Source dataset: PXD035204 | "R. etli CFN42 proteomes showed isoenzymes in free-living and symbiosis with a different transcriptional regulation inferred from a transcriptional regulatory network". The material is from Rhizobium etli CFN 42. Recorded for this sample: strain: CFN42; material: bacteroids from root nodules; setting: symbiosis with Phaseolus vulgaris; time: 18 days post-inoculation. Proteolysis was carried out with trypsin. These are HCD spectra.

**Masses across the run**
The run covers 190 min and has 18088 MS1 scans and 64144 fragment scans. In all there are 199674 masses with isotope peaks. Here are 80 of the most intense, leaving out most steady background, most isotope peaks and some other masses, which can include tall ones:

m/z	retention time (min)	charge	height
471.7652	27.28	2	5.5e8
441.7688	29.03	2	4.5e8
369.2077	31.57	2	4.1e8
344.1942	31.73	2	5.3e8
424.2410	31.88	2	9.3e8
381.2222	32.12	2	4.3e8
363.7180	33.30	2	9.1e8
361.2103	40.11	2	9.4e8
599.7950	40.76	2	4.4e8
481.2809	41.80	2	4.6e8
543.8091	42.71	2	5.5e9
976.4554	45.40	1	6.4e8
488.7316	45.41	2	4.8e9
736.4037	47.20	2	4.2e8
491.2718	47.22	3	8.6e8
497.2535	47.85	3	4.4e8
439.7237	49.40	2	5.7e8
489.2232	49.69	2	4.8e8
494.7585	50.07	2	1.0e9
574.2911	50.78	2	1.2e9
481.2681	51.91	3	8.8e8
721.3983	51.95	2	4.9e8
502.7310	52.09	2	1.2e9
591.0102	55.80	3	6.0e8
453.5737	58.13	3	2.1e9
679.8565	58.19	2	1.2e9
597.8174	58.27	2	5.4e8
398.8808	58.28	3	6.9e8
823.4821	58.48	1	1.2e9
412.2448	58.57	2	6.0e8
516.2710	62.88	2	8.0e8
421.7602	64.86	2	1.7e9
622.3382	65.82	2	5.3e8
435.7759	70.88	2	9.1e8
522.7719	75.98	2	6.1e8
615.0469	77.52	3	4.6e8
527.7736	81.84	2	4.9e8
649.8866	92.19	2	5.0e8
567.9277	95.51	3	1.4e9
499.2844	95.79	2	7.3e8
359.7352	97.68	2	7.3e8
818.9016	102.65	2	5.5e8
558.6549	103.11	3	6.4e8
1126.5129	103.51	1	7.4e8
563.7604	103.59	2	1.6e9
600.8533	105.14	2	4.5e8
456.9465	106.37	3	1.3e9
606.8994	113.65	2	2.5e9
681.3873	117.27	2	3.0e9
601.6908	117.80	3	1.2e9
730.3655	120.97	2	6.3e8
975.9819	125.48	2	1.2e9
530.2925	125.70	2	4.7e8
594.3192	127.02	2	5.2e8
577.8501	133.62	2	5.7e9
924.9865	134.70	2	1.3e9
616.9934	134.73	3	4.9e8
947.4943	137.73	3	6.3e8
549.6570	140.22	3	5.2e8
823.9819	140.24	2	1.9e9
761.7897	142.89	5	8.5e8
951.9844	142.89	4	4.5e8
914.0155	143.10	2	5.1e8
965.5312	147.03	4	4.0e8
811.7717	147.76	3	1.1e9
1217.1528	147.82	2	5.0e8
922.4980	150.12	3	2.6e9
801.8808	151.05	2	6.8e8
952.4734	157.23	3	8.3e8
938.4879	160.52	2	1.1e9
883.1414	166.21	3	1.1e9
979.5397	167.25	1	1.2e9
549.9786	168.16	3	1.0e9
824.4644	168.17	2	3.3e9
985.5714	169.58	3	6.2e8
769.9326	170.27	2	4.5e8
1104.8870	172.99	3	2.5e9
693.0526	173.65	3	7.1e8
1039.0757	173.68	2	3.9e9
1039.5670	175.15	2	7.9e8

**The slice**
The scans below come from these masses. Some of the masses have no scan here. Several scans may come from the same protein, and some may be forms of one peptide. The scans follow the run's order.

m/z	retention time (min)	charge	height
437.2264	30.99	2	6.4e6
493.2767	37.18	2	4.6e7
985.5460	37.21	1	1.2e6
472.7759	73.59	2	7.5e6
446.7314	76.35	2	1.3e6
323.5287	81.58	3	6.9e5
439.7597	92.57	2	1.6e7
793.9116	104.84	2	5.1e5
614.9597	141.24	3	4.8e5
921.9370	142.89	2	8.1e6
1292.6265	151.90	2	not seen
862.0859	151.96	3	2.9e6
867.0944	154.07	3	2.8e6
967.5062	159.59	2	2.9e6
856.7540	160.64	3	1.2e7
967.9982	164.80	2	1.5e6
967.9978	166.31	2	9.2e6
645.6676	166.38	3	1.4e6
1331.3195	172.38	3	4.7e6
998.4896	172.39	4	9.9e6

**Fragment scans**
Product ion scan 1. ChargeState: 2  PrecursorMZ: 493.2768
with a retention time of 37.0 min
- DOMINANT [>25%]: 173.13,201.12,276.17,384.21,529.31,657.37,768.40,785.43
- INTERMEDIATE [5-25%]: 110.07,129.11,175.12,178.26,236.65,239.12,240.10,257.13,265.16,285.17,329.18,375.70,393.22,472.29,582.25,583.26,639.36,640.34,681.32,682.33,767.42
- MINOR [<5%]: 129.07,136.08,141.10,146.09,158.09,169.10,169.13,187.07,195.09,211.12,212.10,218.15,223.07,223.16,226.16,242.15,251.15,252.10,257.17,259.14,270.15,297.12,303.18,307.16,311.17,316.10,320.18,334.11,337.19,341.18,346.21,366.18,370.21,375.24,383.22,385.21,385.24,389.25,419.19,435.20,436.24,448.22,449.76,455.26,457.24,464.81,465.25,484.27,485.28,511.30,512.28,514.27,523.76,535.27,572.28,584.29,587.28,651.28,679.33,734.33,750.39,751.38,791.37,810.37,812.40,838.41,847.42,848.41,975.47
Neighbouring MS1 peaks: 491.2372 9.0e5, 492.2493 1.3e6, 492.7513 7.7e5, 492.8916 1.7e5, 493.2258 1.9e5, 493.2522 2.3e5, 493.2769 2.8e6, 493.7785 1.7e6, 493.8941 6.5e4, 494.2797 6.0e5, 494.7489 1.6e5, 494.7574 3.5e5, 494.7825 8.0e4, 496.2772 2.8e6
Peak labels: [(175.12, "y1"), (276.17, "y2"), (375.24, "y3"), (472.29, "y4"), (236.65, "y4++"), (529.31, "y5"), (265.16, "y5++"), (657.37, "y6"), (785.43, "y7"), (393.22, "y7++"), (449.76, "y8++"), (201.12, "b2"), (329.18, "b3"), (457.24, "b4"), (514.27, "b5"), (158.09, "y1-NH3"), (259.14, "y2-NH3"), (455.26, "y4-NH3"), (511.30, "y5-H2O"), (512.28, "y5-NH3"), (639.36, "y6-H2O"), (640.34, "y6-NH3"), (320.18, "y6-H2O++"), (767.42, "y7-H2O"), (768.40, "y7-NH3"), (384.21, "y7-H2O++"), (311.17, "b3-H2O"), (173.13, "a2"), (484.27, "prec-H2O++"), (242.15, "internal-LQ"), (257.13, "internal-QQ"), (370.21, "internal-LQQ")]
Interpretation: SLQQGPVTR, probability 99%
Protein: Probable branched-chain-amino-acid aminotransferase (ilvE1, Q2KAZ1)

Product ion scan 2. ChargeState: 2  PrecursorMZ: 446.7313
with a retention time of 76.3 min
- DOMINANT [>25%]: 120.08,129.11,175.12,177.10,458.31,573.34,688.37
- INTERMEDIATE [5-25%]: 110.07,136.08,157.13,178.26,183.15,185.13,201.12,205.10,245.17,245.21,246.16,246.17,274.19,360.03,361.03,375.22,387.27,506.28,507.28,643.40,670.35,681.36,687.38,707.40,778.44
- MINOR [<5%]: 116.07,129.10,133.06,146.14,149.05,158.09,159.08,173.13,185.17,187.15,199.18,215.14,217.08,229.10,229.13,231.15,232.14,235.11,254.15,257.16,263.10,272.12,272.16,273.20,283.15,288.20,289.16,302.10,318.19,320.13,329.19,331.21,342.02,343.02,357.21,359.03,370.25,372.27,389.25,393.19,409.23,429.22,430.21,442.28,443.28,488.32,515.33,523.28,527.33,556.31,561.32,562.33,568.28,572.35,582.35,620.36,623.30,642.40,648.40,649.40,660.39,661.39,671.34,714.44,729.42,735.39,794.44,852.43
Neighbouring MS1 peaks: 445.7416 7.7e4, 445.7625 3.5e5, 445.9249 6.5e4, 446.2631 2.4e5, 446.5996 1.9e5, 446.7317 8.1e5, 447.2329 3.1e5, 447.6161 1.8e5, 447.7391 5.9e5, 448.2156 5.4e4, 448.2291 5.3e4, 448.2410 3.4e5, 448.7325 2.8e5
Peak labels: [(175.12, "y1"), (274.19, "y2"), (387.27, "y3"), (458.31, "y4"), (573.34, "y5"), (688.37, "y6"), (205.10, "b2"), (320.13, "b3"), (158.09, "y1-NH3"), (257.16, "y2-NH3"), (370.25, "y3-NH3"), (556.31, "y5-NH3"), (670.35, "y6-H2O"), (671.34, "y6-NH3"), (177.10, "a2"), (157.13, "internal-AL-CO"), (185.13, "internal-AL"), (235.11, "internal-FD-CO"), (263.10, "internal-FD"), (302.10, "internal-DN(+0.98)A"), (120.08, "imm F")]
Interpretation: GFDN(+0.98)ALVR, probability 99%
Protein: Probable branched-chain-amino-acid aminotransferase (ilvE1, Q2KAZ1)

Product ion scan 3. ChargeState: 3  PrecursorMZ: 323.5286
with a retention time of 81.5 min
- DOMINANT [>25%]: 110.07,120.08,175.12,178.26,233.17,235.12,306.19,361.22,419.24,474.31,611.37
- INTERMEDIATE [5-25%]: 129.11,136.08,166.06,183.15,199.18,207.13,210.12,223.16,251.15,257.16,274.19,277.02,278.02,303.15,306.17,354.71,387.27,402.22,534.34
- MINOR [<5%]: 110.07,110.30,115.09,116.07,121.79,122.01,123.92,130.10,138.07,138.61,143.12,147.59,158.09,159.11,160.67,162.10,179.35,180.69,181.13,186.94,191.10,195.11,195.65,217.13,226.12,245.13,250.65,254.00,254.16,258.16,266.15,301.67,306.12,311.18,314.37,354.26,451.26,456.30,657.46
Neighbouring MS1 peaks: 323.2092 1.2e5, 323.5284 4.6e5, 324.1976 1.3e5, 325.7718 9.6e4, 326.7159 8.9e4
Peak labels: [(175.12, "y1"), (274.19, "y2"), (361.22, "y3"), (474.31, "y4"), (611.37, "y5"), (306.19, "y5++"), (354.71, "y6++"), (158.09, "y1-NH3"), (257.16, "y2-NH3"), (456.30, "y4-H2O"), (419.24, "y7-H2O++"), (233.17, "a2"), (207.13, "internal-PH-CO"), (217.13, "internal-FP-CO"), (223.16, "internal-HL-CO"), (235.12, "internal-PH"), (245.13, "internal-FP"), (251.15, "internal-HL"), (110.07, "imm H"), (120.08, "imm F")]
Interpretation: LFPHLSVR, probability 98%
Protein: Molybdenum import ATP-binding protein ModC (modC, Q2K2X0)

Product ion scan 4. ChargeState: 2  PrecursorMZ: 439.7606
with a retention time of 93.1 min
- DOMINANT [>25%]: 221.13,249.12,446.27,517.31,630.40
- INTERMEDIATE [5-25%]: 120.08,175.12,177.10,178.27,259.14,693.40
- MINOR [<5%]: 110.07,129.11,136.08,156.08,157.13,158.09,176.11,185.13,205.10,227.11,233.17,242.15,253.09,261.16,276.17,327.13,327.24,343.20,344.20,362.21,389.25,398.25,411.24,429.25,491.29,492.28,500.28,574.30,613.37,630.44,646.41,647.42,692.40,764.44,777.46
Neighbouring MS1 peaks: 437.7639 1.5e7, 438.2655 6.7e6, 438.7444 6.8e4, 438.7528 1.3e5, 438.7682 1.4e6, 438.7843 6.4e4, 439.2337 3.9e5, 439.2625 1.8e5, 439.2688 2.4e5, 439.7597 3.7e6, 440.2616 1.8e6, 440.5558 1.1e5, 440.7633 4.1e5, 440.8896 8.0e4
Peak labels: [(175.12, "y1"), (276.17, "y2"), (389.25, "y3"), (446.27, "y4"), (517.31, "y5"), (630.40, "y6"), (777.46, "y7"), (249.12, "b2"), (362.21, "b3"), (158.09, "y1-NH3"), (259.14, "y2-NH3"), (429.25, "y4-NH3"), (500.28, "y5-NH3"), (613.37, "y6-NH3"), (344.20, "b3-H2O"), (221.13, "a2"), (157.13, "internal-LA-CO"), (185.13, "internal-LA"), (233.17, "internal-FL-CO"), (242.15, "internal-LAG"), (261.16, "internal-FL"), (343.20, "internal-AGIT"), (120.08, "imm F")]
Interpretation: TFLAGITR, probability 99%
Protein: Probable branched-chain-amino-acid aminotransferase (ilvE1, Q2KAZ1)

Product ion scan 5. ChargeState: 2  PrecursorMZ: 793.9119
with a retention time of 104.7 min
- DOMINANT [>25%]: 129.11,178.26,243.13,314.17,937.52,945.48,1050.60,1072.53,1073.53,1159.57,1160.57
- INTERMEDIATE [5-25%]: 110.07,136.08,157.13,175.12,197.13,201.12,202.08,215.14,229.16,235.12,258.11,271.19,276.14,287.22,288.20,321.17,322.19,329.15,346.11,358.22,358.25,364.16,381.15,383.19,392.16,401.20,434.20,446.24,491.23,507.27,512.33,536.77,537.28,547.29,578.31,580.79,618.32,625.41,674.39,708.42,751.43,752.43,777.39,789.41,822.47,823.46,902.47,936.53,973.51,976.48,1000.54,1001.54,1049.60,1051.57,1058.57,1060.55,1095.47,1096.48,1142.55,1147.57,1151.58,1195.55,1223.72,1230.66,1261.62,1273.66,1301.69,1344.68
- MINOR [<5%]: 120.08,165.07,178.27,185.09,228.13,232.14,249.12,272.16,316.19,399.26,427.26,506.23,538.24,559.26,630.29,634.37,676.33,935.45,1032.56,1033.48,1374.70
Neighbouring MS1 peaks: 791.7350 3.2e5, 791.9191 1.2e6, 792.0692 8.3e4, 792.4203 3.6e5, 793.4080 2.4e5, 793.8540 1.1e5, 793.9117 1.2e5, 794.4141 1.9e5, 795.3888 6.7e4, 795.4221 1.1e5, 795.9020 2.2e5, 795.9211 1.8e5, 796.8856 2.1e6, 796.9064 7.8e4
Peak labels: [(175.12, "y1"), (288.20, "y2"), (674.39, "y6"), (789.41, "y7"), (1072.53, "y10"), (536.77, "y10++"), (1159.57, "y11"), (243.13, "b2"), (314.17, "b3"), (427.26, "b4"), (215.14, "a2"), (399.26, "a4"), (1073.53, "y10 M+1"), (1160.57, "y11 M+1")]
Interpretation: IEAISPGEDGTVEIR at M+1, probability 99%
Protein: Molybdenum import ATP-binding protein ModC (modC, Q2K2X0)

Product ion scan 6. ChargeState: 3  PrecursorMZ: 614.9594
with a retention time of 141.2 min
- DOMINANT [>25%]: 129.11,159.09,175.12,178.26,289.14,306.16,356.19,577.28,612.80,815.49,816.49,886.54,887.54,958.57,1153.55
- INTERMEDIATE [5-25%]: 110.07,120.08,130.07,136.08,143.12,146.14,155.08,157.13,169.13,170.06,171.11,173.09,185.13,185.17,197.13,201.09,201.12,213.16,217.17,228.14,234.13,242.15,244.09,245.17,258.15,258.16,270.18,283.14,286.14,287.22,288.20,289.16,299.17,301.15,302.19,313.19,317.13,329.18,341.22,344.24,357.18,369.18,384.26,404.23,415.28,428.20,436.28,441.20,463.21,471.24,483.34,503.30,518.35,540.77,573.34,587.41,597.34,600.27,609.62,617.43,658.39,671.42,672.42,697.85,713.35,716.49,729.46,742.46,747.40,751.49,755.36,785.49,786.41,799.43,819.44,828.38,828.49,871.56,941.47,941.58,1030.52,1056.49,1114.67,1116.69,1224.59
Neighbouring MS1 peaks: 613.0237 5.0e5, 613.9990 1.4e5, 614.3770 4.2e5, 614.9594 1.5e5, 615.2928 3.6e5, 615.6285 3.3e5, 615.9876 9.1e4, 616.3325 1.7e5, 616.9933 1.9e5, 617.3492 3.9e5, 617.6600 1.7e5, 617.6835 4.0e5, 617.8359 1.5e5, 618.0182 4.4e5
Peak labels: [(175.12, "y1"), (463.21, "y3"), (600.27, "y4"), (713.35, "y5"), (357.18, "y5++"), (828.38, "y6"), (941.47, "y7"), (471.24, "y7++"), (1056.49, "y8"), (1153.55, "y9"), (577.28, "y9++"), (1224.59, "y10"), (612.80, "y10++"), (697.85, "y12++"), (755.36, "y13++"), (306.16, "a2"), (242.15, "internal-GIA"), (286.14, "internal-DGI"), (441.20, "internal-PDLD"), (110.07, "imm H"), (120.08, "imm F"), (159.09, "imm W")]
Interpretation: WFDGIAPDLDLHC(+57.02)QR, probability 99%
Protein: Probable branched-chain-amino-acid aminotransferase (ilvE1, Q2KAZ1)

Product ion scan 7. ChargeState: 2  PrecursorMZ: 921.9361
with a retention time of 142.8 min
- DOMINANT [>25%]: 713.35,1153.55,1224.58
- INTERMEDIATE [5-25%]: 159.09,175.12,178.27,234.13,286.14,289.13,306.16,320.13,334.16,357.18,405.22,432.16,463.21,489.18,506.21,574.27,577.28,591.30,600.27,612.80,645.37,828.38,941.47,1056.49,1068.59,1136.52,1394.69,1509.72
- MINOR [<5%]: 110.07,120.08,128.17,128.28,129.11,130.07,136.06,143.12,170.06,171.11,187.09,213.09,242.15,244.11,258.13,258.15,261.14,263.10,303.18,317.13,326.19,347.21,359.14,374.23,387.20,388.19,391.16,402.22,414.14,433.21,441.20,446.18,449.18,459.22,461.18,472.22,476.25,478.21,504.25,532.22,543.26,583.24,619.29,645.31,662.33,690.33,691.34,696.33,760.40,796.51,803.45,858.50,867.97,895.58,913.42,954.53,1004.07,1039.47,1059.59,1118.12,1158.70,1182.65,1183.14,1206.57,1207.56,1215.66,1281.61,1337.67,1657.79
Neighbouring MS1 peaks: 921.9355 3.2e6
The same neutral mass as scan 6, at another charge, but 2 min later. Recurring here: scan 6's y5, y6, y7, y8, y9, y9++, y10 and y10++.
Peak labels: [(175.12, "y1"), (303.18, "y2"), (463.21, "y3"), (600.27, "y4"), (713.35, "y5"), (828.38, "y6"), (941.47, "y7"), (1056.49, "y8"), (1153.55, "y9"), (577.28, "y9++"), (1224.58, "y10"), (612.80, "y10++"), (1337.67, "y11"), (1394.69, "y12"), (1509.72, "y13"), (334.16, "b2"), (449.18, "b3"), (506.21, "b4"), (619.29, "b5"), (690.33, "b6"), (446.18, "y3-NH3"), (583.24, "y4-NH3"), (696.33, "y5-NH3"), (1039.47, "y8-NH3"), (1136.52, "y9-NH3"), (1206.57, "y10-H2O"), (1207.56, "y10-NH3"), (306.16, "a2"), (478.21, "a4"), (591.30, "a5"), (662.33, "a6"), (913.42, "prec-NH3++"), (143.12, "internal-GI-CO"), (171.11, "internal-GI"), (213.09, "internal-PD"), (242.15, "internal-GIA"), (263.10, "internal-FD"), (286.14, "internal-DGI"), (320.13, "internal-FDG"), (357.18, "internal-DGIA"), (433.21, "internal-FDGI"), (441.20, "internal-PDLD"), (691.34, "internal-PDLDLH"), (110.07, "imm H"), (120.08, "imm F"), (159.09, "imm W")]
Interpretation: WFDGIAPDLDLHC(+57.02)QR, probability 99%
Protein: Probable branched-chain-amino-acid aminotransferase (ilvE1, Q2KAZ1)

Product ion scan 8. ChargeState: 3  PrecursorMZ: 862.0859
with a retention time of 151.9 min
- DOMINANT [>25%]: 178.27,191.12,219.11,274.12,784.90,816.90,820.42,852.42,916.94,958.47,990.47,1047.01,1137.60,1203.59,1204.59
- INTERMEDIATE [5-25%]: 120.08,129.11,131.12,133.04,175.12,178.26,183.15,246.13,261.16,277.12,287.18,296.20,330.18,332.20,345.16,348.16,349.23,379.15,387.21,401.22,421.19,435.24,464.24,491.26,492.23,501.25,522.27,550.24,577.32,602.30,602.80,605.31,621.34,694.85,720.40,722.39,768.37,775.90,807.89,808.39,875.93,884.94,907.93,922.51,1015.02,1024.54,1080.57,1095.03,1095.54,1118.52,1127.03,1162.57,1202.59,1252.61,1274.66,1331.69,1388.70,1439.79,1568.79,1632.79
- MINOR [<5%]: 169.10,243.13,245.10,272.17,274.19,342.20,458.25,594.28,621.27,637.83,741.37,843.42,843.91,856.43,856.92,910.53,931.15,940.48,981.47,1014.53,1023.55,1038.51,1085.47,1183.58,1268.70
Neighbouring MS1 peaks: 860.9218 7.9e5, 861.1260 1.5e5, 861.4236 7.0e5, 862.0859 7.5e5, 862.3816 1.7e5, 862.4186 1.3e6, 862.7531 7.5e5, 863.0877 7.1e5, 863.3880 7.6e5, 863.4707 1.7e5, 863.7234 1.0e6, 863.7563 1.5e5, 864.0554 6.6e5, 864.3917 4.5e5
Peak labels: [(175.12, "y1"), (435.24, "y3"), (522.27, "y4"), (621.34, "y5"), (722.39, "y6"), (922.51, "y8"), (1023.55, "y9"), (1080.57, "y10"), (1137.60, "y11"), (1274.66, "y12"), (637.83, "y12++"), (1331.69, "y13"), (1388.70, "y14"), (694.85, "y14++"), (768.37, "y15++"), (1632.79, "y16"), (816.90, "y16++"), (852.42, "y17++"), (916.94, "y18++"), (990.47, "y19++"), (1047.01, "y20++"), (1127.03, "y21++"), (1183.58, "y22++"), (219.11, "b2"), (332.20, "b3"), (492.23, "b4"), (605.31, "b5"), (1568.79, "y16-CH4SO"), (784.90, "y16-CH4SO++"), (807.89, "y16-H2O++"), (808.39, "y16-NH3++"), (820.42, "y17-CH4SO++"), (884.94, "y18-CH4SO++"), (907.93, "y18-H2O++"), (958.47, "y19-CH4SO++"), (981.47, "y19-H2O++"), (1015.02, "y20-CH4SO++"), (1038.51, "y20-NH3++"), (1095.03, "y21-CH4SO++"), (1118.52, "y21-NH3++"), (191.12, "a2"), (464.24, "a4"), (577.32, "a5"), (169.10, "internal-AP"), (245.10, "internal-PM(+15.99)"), (246.13, "internal-LC(+57.02)-CO"), (261.16, "internal-LF"), (274.12, "internal-LC(+57.02)"), (277.12, "internal-FE"), (345.16, "internal-ALC(+57.02)"), (348.16, "internal-FEA"), (387.21, "internal-LC(+57.02)L"), (421.19, "internal-C(+57.02)LF"), (458.25, "internal-ALC(+57.02)L"), (550.24, "internal-C(+57.02)LFE"), (120.08, "imm F"), (133.04, "imm C(cam)"), (1095.54, "y21-CH4SO++ M+1")]
Interpretation: FALC(+57.02)LFEAPM(+15.99)GGHGGTSLTVSPYR, probability 99%
Protein: Probable branched-chain-amino-acid aminotransferase (ilvE1, Q2KAZ1)

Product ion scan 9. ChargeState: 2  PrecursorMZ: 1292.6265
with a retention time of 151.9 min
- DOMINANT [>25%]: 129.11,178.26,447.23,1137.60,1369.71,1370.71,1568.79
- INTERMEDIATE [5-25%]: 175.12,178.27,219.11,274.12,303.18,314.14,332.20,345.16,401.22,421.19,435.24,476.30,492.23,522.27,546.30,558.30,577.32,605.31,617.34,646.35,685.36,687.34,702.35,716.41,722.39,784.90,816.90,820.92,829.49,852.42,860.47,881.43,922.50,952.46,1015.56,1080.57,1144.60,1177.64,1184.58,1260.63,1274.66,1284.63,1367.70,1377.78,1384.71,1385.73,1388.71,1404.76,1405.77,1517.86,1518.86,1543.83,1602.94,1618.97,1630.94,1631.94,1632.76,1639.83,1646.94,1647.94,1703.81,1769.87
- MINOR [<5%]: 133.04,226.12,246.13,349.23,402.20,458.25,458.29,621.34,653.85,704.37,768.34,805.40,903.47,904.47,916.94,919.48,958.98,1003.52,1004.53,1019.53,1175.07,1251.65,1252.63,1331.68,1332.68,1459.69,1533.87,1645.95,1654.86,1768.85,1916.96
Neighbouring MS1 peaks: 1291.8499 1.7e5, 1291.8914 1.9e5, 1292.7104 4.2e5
The same neutral mass as scan 8, in a different charge state and at about the same time. The peaks in common include that scan's y10, y11, y12, y13, y14, y16++, y17++ and y18++.
Peak labels: [(175.12, "y1"), (435.24, "y3"), (522.27, "y4"), (621.34, "y5"), (722.39, "y6"), (922.50, "y8"), (1080.57, "y10"), (1137.60, "y11"), (1274.66, "y12"), (1331.68, "y13"), (1388.71, "y14"), (816.90, "y16++"), (1703.81, "y17"), (852.42, "y17++"), (916.94, "y18++"), (219.11, "b2"), (332.20, "b3"), (492.23, "b4"), (605.31, "b5"), (881.43, "b7"), (952.46, "b8"), (704.37, "y6-H2O"), (1568.79, "y16-CH4SO"), (784.90, "y16-CH4SO++"), (1639.83, "y17-CH4SO"), (1175.07, "y22-NH3++"), (577.32, "a5"), (1260.63, "prec-CH4SO++"), (345.16, "internal-ALC(+57.02)"), (421.19, "internal-C(+57.02)LF"), (458.25, "internal-ALC(+57.02)L"), (133.04, "imm C(cam)"), (1332.68, "y13 M+1")]
Interpretation: FALC(+57.02)LFEAPM(+15.99)GGHGGTSLTVSPYR, probability 99%
Protein: Probable branched-chain-amino-acid aminotransferase (ilvE1, Q2KAZ1)

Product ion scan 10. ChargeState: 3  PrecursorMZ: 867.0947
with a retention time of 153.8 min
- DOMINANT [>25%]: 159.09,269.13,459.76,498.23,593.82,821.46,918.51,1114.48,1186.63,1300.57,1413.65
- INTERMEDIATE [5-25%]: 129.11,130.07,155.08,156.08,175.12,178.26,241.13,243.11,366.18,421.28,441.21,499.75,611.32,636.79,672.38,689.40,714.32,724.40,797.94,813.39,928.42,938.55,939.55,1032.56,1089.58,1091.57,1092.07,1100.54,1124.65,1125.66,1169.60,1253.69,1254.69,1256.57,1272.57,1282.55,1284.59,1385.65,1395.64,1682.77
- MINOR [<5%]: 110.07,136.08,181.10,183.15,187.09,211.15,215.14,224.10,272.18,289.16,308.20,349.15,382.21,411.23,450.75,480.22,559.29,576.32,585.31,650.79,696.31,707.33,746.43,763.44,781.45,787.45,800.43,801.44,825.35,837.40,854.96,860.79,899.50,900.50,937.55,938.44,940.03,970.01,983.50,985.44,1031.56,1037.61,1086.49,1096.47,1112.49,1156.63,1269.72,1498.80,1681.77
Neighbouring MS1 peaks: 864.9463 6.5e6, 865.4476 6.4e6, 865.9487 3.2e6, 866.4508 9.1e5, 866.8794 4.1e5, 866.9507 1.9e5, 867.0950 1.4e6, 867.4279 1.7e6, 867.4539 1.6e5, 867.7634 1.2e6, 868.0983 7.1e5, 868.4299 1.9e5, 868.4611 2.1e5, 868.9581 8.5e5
Peak labels: [(156.08, "y1"), (243.11, "y2"), (441.21, "y4"), (498.23, "y5"), (611.32, "y6"), (724.40, "y7"), (821.46, "y8"), (411.23, "y8++"), (918.51, "y9"), (459.76, "y9++"), (1032.56, "y10"), (1089.58, "y11"), (1186.63, "y12"), (593.82, "y12++"), (714.32, "b6"), (813.39, "b7"), (928.42, "b8"), (985.44, "b9"), (1114.48, "b10"), (1300.57, "b11"), (650.79, "b11++"), (1413.65, "b12"), (707.33, "b12++"), (1681.77, "b15"), (938.44, "b17++"), (480.22, "y5-H2O"), (900.50, "y9-H2O"), (450.75, "y9-H2O++"), (1169.60, "y12-NH3"), (585.31, "y12-NH3++"), (696.31, "b6-H2O"), (1096.47, "b10-H2O"), (1282.55, "b11-H2O"), (1395.64, "b12-H2O"), (1086.49, "a10"), (1272.57, "a11"), (1385.65, "a12"), (155.08, "internal-PG"), (183.15, "internal-LP-CO"), (211.15, "internal-LP"), (269.13, "internal-PGN"), (308.20, "internal-PPL"), (366.18, "internal-PGNP"), (382.21, "internal-LPGN"), (421.28, "internal-PPLI"), (576.32, "internal-PGNPPL"), (110.07, "imm H"), (159.09, "imm W"), (1682.77, "b15 M+1")]
Interpretation: STTWTHVDGEWLPGNPPLIGPTSH, probability 99%
Protein: Probable branched-chain-amino-acid aminotransferase (ilvE1, Q2KAZ1)

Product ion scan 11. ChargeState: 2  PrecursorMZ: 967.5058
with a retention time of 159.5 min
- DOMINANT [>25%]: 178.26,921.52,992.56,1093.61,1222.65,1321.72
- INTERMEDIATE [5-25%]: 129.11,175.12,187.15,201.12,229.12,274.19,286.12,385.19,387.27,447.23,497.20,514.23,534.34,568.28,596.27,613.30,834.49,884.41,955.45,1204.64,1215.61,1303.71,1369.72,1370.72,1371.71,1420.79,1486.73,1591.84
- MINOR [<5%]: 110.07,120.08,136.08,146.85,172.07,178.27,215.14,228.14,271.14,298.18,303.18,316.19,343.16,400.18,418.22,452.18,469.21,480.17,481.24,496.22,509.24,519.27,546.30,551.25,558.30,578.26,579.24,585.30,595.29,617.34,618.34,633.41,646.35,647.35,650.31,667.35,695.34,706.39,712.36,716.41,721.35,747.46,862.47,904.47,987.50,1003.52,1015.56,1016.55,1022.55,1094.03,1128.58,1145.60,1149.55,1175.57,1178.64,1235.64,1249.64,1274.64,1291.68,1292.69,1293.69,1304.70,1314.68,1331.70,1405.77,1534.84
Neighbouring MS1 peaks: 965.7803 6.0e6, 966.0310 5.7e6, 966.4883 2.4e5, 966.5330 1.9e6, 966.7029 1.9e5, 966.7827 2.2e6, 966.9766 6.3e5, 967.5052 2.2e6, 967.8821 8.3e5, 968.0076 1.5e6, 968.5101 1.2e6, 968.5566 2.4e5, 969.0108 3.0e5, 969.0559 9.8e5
Peak labels: [(175.12, "y1"), (274.19, "y2"), (387.27, "y3"), (534.34, "y4"), (633.41, "y5"), (747.46, "y6"), (834.49, "y7"), (921.52, "y8"), (992.56, "y9"), (1093.61, "y10"), (1222.65, "y11"), (1321.72, "y12"), (1420.79, "y13"), (1534.84, "y14"), (1591.84, "y15"), (229.12, "b2"), (343.16, "b3"), (400.18, "b4"), (514.23, "b5"), (613.30, "b6"), (712.36, "b7"), (1204.64, "y11-H2O"), (1303.71, "y12-H2O"), (1304.70, "y12-NH3"), (496.22, "b5-H2O"), (497.20, "b5-NH3"), (595.29, "b6-H2O"), (596.27, "b6-NH3"), (695.34, "b7-NH3"), (201.12, "a2"), (585.30, "a6"), (172.07, "internal-NG"), (228.14, "internal-LN"), (271.14, "internal-GNV"), (286.12, "internal-NGN"), (385.19, "internal-NGNV"), (120.08, "imm F")]
Interpretation: DLNGNVVETASSNVFLVR, probability 99%
Protein: Probable branched-chain-amino-acid aminotransferase (ilvE1, Q2KAZ1)

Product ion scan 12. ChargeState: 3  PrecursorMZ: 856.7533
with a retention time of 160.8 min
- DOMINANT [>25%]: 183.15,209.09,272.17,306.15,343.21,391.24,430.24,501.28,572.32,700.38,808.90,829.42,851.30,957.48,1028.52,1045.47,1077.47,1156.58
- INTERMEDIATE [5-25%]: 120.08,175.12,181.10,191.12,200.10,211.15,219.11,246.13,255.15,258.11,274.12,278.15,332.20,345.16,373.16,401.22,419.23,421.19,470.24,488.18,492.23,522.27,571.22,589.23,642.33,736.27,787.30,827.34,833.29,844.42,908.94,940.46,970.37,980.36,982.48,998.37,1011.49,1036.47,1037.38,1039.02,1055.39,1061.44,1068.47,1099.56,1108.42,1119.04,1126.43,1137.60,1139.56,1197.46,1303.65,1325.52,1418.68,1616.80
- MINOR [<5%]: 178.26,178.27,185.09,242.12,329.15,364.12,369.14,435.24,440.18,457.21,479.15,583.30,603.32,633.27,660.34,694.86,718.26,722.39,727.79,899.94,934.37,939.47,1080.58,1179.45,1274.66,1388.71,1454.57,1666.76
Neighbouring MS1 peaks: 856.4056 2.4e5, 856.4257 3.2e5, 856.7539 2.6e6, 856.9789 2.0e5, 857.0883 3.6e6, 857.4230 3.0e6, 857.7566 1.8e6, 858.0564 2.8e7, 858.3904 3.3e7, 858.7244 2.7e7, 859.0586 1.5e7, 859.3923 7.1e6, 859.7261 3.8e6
Compared with scan 8, this peptide measures about 16.00 Da lighter. Shared peaks include that scan's y3, y4, y6, y10, y11, y12, y14 and y14++. Moved by the same mass, divided by the ion's charge: scan 8's y16 to 1616.80, y16++ to 808.90, y17++ to 844.42, y18++ to 908.94, y19++ to 982.48.
Peak labels: [(175.12, "y1"), (435.24, "y3"), (522.27, "y4"), (722.39, "y6"), (1080.58, "y10"), (1137.60, "y11"), (1274.66, "y12"), (1388.71, "y14"), (694.86, "y14++"), (1616.80, "y16"), (808.90, "y16++"), (844.42, "y17++"), (908.94, "y18++"), (982.48, "y19++"), (1039.02, "y20++"), (1119.04, "y21++"), (219.11, "b2"), (332.20, "b3"), (492.23, "b4"), (899.94, "y18-H2O++"), (191.12, "a2"), (120.08, "imm F")]
Interpretation: FALC(+57.02)LFEAPMGGHGGTSLTVSPYR, probability 85%
Protein: Probable branched-chain-amino-acid aminotransferase (ilvE1, Q2KAZ1)

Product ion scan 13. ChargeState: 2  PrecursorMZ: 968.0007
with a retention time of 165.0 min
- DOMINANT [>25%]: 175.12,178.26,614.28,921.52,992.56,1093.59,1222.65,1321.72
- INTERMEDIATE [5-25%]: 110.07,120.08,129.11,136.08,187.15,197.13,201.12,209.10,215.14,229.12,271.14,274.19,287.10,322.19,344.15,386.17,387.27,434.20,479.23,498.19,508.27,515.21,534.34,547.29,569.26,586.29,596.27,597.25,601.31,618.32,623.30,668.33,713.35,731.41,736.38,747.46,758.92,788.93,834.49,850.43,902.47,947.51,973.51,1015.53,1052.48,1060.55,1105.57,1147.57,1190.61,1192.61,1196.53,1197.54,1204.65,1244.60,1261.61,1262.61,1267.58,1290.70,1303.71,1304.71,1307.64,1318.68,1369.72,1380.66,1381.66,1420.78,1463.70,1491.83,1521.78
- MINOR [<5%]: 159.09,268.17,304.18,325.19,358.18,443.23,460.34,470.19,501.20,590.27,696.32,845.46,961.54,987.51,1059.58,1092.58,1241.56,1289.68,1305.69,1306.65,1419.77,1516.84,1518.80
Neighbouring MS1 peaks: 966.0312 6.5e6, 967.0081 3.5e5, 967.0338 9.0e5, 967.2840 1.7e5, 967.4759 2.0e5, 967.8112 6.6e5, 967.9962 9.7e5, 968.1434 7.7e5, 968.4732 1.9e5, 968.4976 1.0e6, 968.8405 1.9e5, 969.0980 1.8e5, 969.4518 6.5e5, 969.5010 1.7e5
Against scan 11, this peptide measures about 0.99 Da heavier. The peaks in common include that scan's y4, y6, y7, y8, y9, y11, y12 and y13. Moved by the same mass: scan 11's b3 to 344.15, b5 to 515.21, b6 to 614.28, b7 to 713.35.
Peak labels: [(175.12, "y1"), (274.19, "y2"), (387.27, "y3"), (534.34, "y4"), (747.46, "y6"), (834.49, "y7"), (921.52, "y8"), (992.56, "y9"), (1222.65, "y11"), (1321.72, "y12"), (1420.78, "y13"), (229.12, "b2"), (344.15, "b3"), (515.21, "b5"), (614.28, "b6"), (713.35, "b7"), (1303.71, "y12-H2O"), (758.92, "y14-H2O++"), (498.19, "b5-NH3"), (596.27, "b6-H2O"), (597.25, "b6-NH3"), (696.32, "b7-NH3"), (201.12, "a2"), (586.29, "a6"), (271.14, "internal-GNV"), (287.10, "internal-N(+0.98)GN"), (386.17, "internal-N(+0.98)GNV"), (120.08, "imm F"), (1304.71, "y12-H2O M+1")]
Interpretation: DLN(+0.98)GNVVETASSNVFLVR, probability 99%
Protein: Probable branched-chain-amino-acid aminotransferase (ilvE1, Q2KAZ1)

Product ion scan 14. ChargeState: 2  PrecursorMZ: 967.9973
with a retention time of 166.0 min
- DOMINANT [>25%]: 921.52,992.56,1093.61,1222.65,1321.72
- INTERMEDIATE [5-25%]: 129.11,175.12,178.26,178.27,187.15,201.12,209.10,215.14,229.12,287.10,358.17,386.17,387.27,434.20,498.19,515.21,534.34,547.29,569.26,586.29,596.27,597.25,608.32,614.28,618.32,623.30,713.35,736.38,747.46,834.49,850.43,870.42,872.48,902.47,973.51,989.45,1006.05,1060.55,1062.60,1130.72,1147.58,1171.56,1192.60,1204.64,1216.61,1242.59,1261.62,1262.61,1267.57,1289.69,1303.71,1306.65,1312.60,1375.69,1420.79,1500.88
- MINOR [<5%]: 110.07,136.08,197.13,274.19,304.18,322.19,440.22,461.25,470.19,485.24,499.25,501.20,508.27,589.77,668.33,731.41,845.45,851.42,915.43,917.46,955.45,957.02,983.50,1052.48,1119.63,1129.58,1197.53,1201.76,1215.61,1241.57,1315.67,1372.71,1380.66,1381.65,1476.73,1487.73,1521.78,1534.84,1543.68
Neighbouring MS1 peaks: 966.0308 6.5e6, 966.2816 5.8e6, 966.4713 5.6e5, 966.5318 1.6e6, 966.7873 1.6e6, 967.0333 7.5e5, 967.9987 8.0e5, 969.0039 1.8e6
Same precursor as scan 13. Shared peaks include that scan's y4, y6, y7, y8, y9, y11, y12 and y13.
Peak labels: [(175.12, "y1"), (274.19, "y2"), (387.27, "y3"), (534.34, "y4"), (747.46, "y6"), (834.49, "y7"), (921.52, "y8"), (992.56, "y9"), (1093.61, "y10"), (1222.65, "y11"), (1321.72, "y12"), (1420.79, "y13"), (1534.84, "y14"), (229.12, "b2"), (515.21, "b5"), (614.28, "b6"), (713.35, "b7"), (1204.64, "y11-H2O"), (1303.71, "y12-H2O"), (498.19, "b5-NH3"), (596.27, "b6-H2O"), (597.25, "b6-NH3"), (201.12, "a2"), (586.29, "a6"), (287.10, "internal-N(+0.98)GN"), (386.17, "internal-N(+0.98)GNV")]
Interpretation: DLN(+0.98)GNVVETASSNVFLVR, probability 98%
Protein: Probable branched-chain-amino-acid aminotransferase (ilvE1, Q2KAZ1)

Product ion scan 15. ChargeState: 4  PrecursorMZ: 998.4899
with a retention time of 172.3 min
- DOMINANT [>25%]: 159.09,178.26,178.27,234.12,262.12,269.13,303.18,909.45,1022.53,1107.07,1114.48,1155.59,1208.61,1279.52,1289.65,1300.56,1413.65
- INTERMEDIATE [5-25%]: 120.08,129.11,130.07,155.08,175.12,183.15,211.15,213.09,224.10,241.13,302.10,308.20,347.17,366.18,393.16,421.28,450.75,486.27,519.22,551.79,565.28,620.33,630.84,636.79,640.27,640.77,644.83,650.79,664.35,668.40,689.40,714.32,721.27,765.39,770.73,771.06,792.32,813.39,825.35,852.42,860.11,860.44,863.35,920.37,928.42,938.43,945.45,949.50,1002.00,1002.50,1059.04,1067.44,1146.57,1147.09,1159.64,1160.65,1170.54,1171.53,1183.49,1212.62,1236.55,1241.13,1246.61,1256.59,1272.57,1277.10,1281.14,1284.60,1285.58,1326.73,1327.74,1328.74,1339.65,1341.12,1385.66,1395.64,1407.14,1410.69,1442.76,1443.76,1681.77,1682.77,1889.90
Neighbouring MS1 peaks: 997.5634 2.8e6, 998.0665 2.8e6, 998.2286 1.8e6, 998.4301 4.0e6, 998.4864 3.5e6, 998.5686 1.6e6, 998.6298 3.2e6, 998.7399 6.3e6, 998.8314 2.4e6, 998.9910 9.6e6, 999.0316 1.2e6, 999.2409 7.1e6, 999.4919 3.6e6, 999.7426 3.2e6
Compared with scan 10, this peptide measures about 1391.67 Da heavier. Recurring here: that scan's b7, b8, b10, b11, b11++, b12, b15 and b17++. Moved by the same mass, divided by the ion's charge: that scan's y5 to 1889.90 (y18 here), y8++ to 1107.07 (y21++ here), y9++ to 1155.59 (y22++ here), y12++ to 1289.65 (y25++ here).
Peak labels: [(175.12, "y1"), (303.18, "y3"), (565.28, "y5"), (664.35, "y6"), (765.39, "y7"), (852.42, "y8"), (909.45, "y9"), (1022.53, "y10"), (1208.61, "y11"), (1339.65, "y12"), (1410.69, "y13"), (1889.90, "y18"), (945.45, "y18++"), (1002.00, "y19++"), (1107.07, "y21++"), (1155.59, "y22++"), (770.73, "y22+++"), (1212.62, "y23++"), (1241.13, "y24++"), (1289.65, "y25++"), (860.11, "y25+++"), (714.32, "b6"), (813.39, "b7"), (928.42, "b8"), (1114.48, "b10"), (1300.56, "b11"), (650.79, "b11++"), (1413.65, "b12"), (1681.77, "b15"), (938.43, "b17++"), (1147.09, "y22-NH3++"), (1281.14, "y25-NH3++"), (1395.64, "b12-H2O"), (1272.57, "a11"), (1385.66, "a12"), (155.08, "internal-PG"), (183.15, "internal-LP-CO"), (211.15, "internal-LP"), (269.13, "internal-PGN"), (302.10, "internal-DGE"), (308.20, "internal-PPL"), (366.18, "internal-PGNP"), (421.28, "internal-PPLI"), (120.08, "imm F"), (159.09, "imm W"), (771.06, "y22+++ M+1"), (860.44, "y25+++ M+1"), (1002.50, "y19++ M+1"), (1682.77, "b15 M+1")]
Interpretation: STTWTHVDGEWLPGNPPLIGPTSHAMWLGSTVFDGAR, probability 99%
Protein: Probable branched-chain-amino-acid aminotransferase (ilvE1, Q2KAZ1)

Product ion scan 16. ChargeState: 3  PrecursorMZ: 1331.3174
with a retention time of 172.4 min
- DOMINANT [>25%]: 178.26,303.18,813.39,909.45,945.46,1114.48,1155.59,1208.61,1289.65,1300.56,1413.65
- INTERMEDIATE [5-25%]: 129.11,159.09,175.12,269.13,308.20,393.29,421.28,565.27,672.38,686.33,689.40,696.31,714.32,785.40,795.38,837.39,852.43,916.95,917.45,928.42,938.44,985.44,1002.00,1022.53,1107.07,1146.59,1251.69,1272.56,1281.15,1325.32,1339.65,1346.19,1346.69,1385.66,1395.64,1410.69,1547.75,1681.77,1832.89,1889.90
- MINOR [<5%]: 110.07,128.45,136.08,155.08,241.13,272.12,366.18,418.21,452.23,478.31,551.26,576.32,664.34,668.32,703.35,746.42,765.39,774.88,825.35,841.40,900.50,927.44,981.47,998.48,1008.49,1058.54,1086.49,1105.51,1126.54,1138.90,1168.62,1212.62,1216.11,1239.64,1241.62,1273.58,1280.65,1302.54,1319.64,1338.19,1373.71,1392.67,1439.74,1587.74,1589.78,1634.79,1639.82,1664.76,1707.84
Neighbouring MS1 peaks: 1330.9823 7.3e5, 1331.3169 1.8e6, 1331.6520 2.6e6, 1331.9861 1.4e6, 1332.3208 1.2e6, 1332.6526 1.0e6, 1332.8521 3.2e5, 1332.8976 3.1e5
Peak labels: [(175.12, "y1"), (303.18, "y3"), (418.21, "y4"), (565.27, "y5"), (664.34, "y6"), (765.39, "y7"), (852.43, "y8"), (909.45, "y9"), (1022.53, "y10"), (1208.61, "y11"), (1339.65, "y12"), (1410.69, "y13"), (1547.75, "y14"), (1634.79, "y15"), (1832.89, "y17"), (916.95, "y17++"), (1889.90, "y18"), (945.46, "y18++"), (1002.00, "y19++"), (1058.54, "y20++"), (1107.07, "y21++"), (1155.59, "y22++"), (1212.62, "y23++"), (1289.65, "y25++"), (1346.19, "y26++"), (1589.78, "y30++"), (1707.84, "y32++"), (714.32, "b6"), (813.39, "b7"), (928.42, "b8"), (985.44, "b9"), (1114.48, "b10"), (1300.56, "b11"), (1413.65, "b12"), (1681.77, "b15"), (938.44, "b17++"), (1146.59, "y22-H2O++"), (1280.65, "y25-H2O++"), (1281.15, "y25-NH3++"), (272.12, "b3-H2O"), (696.31, "b6-H2O"), (795.38, "b7-H2O"), (1395.64, "b12-H2O"), (1664.76, "b15-NH3"), (686.33, "a6"), (785.40, "a7"), (1086.49, "a10"), (1385.66, "a12"), (1325.32, "prec-NH3+++"), (155.08, "internal-PG"), (269.13, "internal-PGN"), (308.20, "internal-PPL"), (366.18, "internal-PGNP"), (421.28, "internal-PPLI"), (478.31, "internal-PPLIG"), (576.32, "internal-PGNPPL"), (110.07, "imm H"), (159.09, "imm W"), (917.45, "y17++ M+1"), (1346.69, "y26++ M+1")]
Interpretation: STTWTHVDGEWLPGNPPLIGPTSHAMWLGSTVFDGAR at M+1, probability 99%
Protein: Probable branched-chain-amino-acid aminotransferase (ilvE1, Q2KAZ1)

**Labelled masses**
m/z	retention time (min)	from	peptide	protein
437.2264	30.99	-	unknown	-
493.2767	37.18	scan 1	SLQQGPVTR	ilvE1
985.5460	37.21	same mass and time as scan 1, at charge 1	SLQQGPVTR	ilvE1
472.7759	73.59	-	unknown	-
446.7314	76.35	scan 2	GFDN(+0.98)ALVR	ilvE1
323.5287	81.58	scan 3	LFPHLSVR	modC
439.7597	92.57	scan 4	TFLAGITR	ilvE1
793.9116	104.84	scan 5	IEAISPGEDGTVEIR at M+1	modC
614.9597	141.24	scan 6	WFDGIAPDLDLHC(+57.02)QR	ilvE1
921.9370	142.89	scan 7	WFDGIAPDLDLHC(+57.02)QR	ilvE1
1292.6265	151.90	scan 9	FALC(+57.02)LFEAPM(+15.99)GGHGGTSLTVSPYR	ilvE1
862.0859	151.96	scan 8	FALC(+57.02)LFEAPM(+15.99)GGHGGTSLTVSPYR	ilvE1
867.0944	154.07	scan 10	STTWTHVDGEWLPGNPPLIGPTSH	ilvE1
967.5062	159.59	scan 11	DLNGNVVETASSNVFLVR	ilvE1
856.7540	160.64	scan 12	FALC(+57.02)LFEAPMGGHGGTSLTVSPYR	ilvE1
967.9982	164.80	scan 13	DLN(+0.98)GNVVETASSNVFLVR	ilvE1
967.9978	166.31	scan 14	DLN(+0.98)GNVVETASSNVFLVR	ilvE1
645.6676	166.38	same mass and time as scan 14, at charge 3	DLN(+0.98)GNVVETASSNVFLVR	ilvE1
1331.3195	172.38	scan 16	STTWTHVDGEWLPGNPPLIGPTSHAMWLGSTVFDGAR at M+1	ilvE1
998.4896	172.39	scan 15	STTWTHVDGEWLPGNPPLIGPTSHAMWLGSTVFDGAR	ilvE1

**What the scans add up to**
- Scans 1, 2, 4, 6, 7, 8, 9, 10, 11, 12, 13, 14, 15 and 16: 8 peptides of Probable branched-chain-amino-acid aminotransferase (ilvE1, Q2KAZ1). These scans cover residues 9-60, 122-145, 176-201, 213-220 and 269-277 of its 295 residues.
- Scans 3 and 5: 2 peptides of Molybdenum import ATP-binding protein ModC (modC, Q2K2X0). These scans cover residues 87-94 and 302-316 of its 355 residues.